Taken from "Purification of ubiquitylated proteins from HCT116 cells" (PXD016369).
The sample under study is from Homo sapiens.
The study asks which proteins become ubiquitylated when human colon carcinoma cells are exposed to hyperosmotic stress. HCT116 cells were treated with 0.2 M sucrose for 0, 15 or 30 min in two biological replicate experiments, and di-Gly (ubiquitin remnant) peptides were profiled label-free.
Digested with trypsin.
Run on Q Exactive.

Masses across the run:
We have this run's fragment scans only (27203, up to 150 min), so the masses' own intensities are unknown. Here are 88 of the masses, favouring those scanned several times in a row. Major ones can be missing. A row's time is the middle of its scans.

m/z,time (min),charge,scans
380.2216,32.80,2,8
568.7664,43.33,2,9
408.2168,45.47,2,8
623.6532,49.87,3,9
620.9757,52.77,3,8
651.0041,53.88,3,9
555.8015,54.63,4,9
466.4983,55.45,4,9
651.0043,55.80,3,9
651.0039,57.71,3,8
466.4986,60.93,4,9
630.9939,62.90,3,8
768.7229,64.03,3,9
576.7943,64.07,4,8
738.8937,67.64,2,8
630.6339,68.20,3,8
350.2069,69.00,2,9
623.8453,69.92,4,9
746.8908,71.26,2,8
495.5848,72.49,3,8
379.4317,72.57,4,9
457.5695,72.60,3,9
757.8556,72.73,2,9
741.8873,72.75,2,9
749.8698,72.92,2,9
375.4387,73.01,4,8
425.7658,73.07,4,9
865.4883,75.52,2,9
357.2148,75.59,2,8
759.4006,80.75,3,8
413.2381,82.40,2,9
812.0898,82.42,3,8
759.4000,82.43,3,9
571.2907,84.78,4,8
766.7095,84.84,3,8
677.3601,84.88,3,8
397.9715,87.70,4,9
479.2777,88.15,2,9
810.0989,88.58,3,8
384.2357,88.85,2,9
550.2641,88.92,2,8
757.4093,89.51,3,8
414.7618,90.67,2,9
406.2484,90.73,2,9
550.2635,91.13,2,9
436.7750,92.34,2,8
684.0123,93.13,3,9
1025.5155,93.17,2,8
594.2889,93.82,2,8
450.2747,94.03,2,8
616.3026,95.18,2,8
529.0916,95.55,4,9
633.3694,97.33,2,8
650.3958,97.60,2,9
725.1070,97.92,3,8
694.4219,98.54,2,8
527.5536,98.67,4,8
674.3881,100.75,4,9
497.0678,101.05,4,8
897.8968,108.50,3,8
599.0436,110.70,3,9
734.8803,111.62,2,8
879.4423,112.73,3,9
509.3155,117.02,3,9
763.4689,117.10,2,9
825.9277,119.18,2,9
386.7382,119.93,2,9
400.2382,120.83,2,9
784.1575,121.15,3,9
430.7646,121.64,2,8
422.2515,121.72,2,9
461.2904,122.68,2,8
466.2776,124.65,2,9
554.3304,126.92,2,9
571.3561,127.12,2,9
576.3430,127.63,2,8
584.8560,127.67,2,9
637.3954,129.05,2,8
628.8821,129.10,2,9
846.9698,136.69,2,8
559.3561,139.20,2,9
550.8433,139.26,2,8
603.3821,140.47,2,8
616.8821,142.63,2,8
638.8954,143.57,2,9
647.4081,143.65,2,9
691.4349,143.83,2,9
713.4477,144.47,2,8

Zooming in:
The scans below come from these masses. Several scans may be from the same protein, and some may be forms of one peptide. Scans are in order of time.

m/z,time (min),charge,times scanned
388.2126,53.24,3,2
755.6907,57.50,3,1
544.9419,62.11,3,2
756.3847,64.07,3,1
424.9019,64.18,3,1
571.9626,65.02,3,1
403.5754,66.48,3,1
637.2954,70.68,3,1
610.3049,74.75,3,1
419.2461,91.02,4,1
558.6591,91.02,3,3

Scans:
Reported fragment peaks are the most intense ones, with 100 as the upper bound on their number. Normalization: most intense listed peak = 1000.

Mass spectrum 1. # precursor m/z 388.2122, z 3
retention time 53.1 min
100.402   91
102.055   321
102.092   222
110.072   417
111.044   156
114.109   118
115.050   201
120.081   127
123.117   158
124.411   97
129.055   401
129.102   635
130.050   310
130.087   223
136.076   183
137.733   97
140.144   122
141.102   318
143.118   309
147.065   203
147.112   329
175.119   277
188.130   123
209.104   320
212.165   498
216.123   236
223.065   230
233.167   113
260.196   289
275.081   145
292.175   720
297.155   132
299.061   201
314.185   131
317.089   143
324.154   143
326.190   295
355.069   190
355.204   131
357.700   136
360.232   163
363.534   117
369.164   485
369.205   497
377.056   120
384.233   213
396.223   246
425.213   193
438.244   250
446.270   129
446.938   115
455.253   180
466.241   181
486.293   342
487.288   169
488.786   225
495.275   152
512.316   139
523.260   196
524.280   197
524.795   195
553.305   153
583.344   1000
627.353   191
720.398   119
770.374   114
Sequence: [+42.0106]-SK[+114.0429]AHPPELK (99%)
Ions assigned: 147.11 y1; 260.20 y2; 486.29 y4; 583.34 y5; 292.18 y5(2+); 720.40 y6; 396.22 y7(2+); 130.05 b1; 129.10 y1-H2O; 130.09 y1-NH3; 425.21 b3-H2O; 102.06 a1; 324.15 int(PPE); 110.07 immonium H

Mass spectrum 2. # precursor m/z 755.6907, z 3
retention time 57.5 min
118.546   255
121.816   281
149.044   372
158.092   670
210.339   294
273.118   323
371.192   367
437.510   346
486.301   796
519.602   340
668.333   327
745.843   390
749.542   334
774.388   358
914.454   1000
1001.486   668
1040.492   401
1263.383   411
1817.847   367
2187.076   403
Sequence: NASSSQASTSTK[+114.0429]SPSEDPLTR (90%)
Ions assigned: 486.30 y4; 914.45 y8; 1001.49 y9; 1040.49 y19(2+); 273.12 b3; 158.09 a2

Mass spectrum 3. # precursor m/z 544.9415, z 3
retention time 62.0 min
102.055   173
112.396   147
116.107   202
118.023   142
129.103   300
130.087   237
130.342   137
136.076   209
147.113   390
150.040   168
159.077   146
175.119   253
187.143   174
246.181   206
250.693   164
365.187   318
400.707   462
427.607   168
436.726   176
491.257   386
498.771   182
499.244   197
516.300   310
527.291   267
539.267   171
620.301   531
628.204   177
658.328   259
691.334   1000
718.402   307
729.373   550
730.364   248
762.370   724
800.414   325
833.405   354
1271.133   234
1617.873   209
Sequence: AK[+114.0429]AAAMAAAAAETSQR (99%)
Ions assigned: 175.12 y1; 491.26 y4; 620.30 y5; 691.33 y6; 762.37 y7; 833.41 y8; 527.29 b5; 658.33 b6; 729.37 b7; 365.19 b7(2+); 800.41 b8; 400.71 b8(2+); 539.27 parent-NH3(3+); 102.06 immonium E

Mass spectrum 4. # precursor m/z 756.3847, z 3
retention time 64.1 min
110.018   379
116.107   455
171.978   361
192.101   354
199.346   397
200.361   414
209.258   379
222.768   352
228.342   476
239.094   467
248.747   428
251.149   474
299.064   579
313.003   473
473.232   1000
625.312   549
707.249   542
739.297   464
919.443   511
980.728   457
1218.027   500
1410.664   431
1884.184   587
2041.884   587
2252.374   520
Sequence: LHNQK[+114.0429]TGQEVVFVAEPDNK (60%); other (40%)
Ions assigned: 473.23 y4; 919.44 y8; 251.15 b2; 625.31 b10(2+)

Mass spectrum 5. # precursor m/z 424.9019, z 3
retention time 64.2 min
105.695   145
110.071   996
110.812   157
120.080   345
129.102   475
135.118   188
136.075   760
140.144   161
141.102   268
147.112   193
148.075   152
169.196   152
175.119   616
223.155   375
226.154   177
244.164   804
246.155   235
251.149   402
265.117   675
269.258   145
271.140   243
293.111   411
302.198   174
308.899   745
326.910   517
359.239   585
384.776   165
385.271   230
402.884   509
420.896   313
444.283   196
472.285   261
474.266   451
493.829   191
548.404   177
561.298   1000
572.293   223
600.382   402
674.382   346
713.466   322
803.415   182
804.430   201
Sequence: INK[+114.0429]ELSDLAR (99%)
Ions assigned: 175.12 y1; 246.16 y2; 359.24 y3; 474.27 y4; 561.30 y5; 674.38 y6

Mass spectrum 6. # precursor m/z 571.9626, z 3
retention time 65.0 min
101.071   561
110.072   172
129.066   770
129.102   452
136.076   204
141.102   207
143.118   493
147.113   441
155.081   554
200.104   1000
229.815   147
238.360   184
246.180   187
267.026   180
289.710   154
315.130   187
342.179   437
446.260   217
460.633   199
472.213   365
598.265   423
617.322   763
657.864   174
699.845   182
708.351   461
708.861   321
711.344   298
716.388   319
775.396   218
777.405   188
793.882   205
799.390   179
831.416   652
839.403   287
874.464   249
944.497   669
Sequence: GAAVDGGK[+114.0429]LDVGNAEVK (99%)
Ions assigned: 147.11 y1; 246.18 y2; 446.26 y4; 617.32 y6; 716.39 y7; 831.42 y8; 944.50 y9; 708.35 y13(2+); 129.07 b2; 200.10 b3; 129.10 y1-H2O; 699.85 y13-NH3(2+); 101.07 a2; 315.13 int(NAE); 472.21 int(DGGK[+114.0429])

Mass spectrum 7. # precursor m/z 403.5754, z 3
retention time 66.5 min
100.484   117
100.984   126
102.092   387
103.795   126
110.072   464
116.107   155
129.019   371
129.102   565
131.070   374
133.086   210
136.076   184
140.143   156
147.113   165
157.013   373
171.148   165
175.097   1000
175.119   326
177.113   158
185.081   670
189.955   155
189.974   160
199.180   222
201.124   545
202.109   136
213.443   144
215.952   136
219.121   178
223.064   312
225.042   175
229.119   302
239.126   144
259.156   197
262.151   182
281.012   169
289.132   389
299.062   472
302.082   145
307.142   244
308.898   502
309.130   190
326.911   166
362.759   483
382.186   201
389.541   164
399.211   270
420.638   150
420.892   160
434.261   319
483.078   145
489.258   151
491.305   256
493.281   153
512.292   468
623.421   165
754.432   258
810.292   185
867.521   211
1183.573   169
Sequence: LDILK[+114.0429]IHSR (99%)
Ions assigned: 175.12 y1; 262.15 y2; 399.21 y3; 512.29 y4; 754.43 y5; 867.52 y6; 434.26 y6(2+); 229.12 b2; 382.19 y3-NH3; 201.12 a2; 110.07 immonium H

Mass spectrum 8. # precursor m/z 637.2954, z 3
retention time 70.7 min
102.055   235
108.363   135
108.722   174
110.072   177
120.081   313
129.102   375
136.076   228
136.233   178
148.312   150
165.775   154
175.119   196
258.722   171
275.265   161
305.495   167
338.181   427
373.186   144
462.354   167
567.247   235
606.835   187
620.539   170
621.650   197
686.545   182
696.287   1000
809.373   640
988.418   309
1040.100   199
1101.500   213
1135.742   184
Sequence: K[+114.0429]QETEEELIENDYR (90%)
Ions assigned: 175.12 y1; 338.18 y2; 567.25 y4; 696.29 y5; 809.37 y6; 988.42 b7; 1101.50 b8; 102.06 immonium E; 136.08 immonium Y

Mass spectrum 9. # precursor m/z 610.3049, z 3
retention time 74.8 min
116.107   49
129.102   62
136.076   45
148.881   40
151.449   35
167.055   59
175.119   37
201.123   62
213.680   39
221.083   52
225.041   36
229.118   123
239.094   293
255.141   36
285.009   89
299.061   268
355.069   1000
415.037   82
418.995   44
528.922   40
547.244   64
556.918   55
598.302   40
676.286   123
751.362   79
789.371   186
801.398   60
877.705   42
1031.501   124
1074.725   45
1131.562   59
Sequence: LDVGNAEVK[+114.0429]LEEENR (99%)
Ions assigned: 175.12 y1; 547.24 y4; 676.29 y5; 789.37 y6; 1031.50 y7; 751.36 y12(2+); 229.12 b2; 201.12 a2

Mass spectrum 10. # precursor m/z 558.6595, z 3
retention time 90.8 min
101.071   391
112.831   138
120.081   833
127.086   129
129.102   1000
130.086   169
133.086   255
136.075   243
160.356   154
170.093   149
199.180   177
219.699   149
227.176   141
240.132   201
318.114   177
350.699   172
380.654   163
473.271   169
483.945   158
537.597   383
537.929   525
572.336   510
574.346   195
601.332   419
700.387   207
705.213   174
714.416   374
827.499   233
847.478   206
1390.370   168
Sequence: KSGSLVQFLLYKYK (90%)
Ions assigned: 601.33 y4; 714.42 y5; 827.50 y6; 473.27 b5; 572.34 b6; 700.39 b7; 350.70 b7(2+); 847.48 b8; 129.10 y1-H2O; 130.09 y1-NH3; 199.18 int(LL-CO); 227.18 int(LL); 101.07 immonium Q; 120.08 immonium F; 136.08 immonium Y

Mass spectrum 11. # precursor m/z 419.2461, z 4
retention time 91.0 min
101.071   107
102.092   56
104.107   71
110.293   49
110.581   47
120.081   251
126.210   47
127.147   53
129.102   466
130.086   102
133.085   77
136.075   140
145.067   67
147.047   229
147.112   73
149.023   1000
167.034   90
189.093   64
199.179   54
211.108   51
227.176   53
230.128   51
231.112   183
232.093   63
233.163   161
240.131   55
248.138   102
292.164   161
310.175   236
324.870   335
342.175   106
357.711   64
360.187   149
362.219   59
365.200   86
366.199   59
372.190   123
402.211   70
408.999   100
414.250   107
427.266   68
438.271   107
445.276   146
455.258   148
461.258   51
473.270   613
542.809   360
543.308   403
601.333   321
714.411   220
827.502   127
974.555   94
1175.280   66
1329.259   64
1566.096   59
The same neutral mass as scan 10, at another charge and at about the same time. Recurring here: scan 10's b5, y4, y5 and y6.
Sequence: KSGSLVQFLLYKYK (99%)
Ions assigned: 147.11 y1; 310.18 y2; 438.27 y3; 601.33 y4; 714.41 y5; 357.71 y5(2+); 827.50 y6; 414.25 y6(2+); 974.56 y7; 360.19 b4; 473.27 b5; 129.10 y1-H2O; 130.09 y1-NH3; 292.16 y2-H2O; 543.31 y8-NH3(2+); 342.18 b4-H2O; 455.26 b5-H2O; 445.28 a5; 232.09 int(SGS); 101.07 immonium Q; 120.08 immonium F; 136.08 immonium Y

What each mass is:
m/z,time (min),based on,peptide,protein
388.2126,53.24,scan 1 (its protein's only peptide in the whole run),[+42.0106]-SK[+114.0429]AHPPELK,SNRPGP15 (or a close relative) (rests on one peptide)
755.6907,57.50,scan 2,NASSSQASTSTK[+114.0429]SPSEDPLTR,MAGEB2
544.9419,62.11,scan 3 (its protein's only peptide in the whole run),AK[+114.0429]AAAMAAAAAETSQR,NDFIP2 (rests on one peptide)
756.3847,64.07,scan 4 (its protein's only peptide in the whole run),LHNQK[+114.0429]TGQEVVFVAEPDNK (uncertain),"RPN2, if the peptide is right (rests on one peptide)"
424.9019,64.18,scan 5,INK[+114.0429]ELSDLAR,UBE2D3
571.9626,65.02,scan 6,GAAVDGGK[+114.0429]LDVGNAEVK,BCAP31
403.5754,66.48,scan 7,LDILK[+114.0429]IHSR,PSMC5
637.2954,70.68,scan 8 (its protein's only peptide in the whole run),K[+114.0429]QETEEELIENDYR,CCDC138 (rests on one peptide)
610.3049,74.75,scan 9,LDVGNAEVK[+114.0429]LEEENR,BCAP31
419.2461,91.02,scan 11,KSGSLVQFLLYKYK,MAGEB2
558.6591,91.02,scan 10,KSGSLVQFLLYKYK,MAGEB2

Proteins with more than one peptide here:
- Scans 2, 10 and 11: 2 peptides of Melanoma-associated antigen B2 (MAGEB2, O15479). These scans cover residues 93-127 of its 319 residues.
- Scans 6 and 9: 2 peptides of B-cell receptor-associated protein 31 (BCAP31, P51572). These scans cover residues 160-182 of its 246 residues.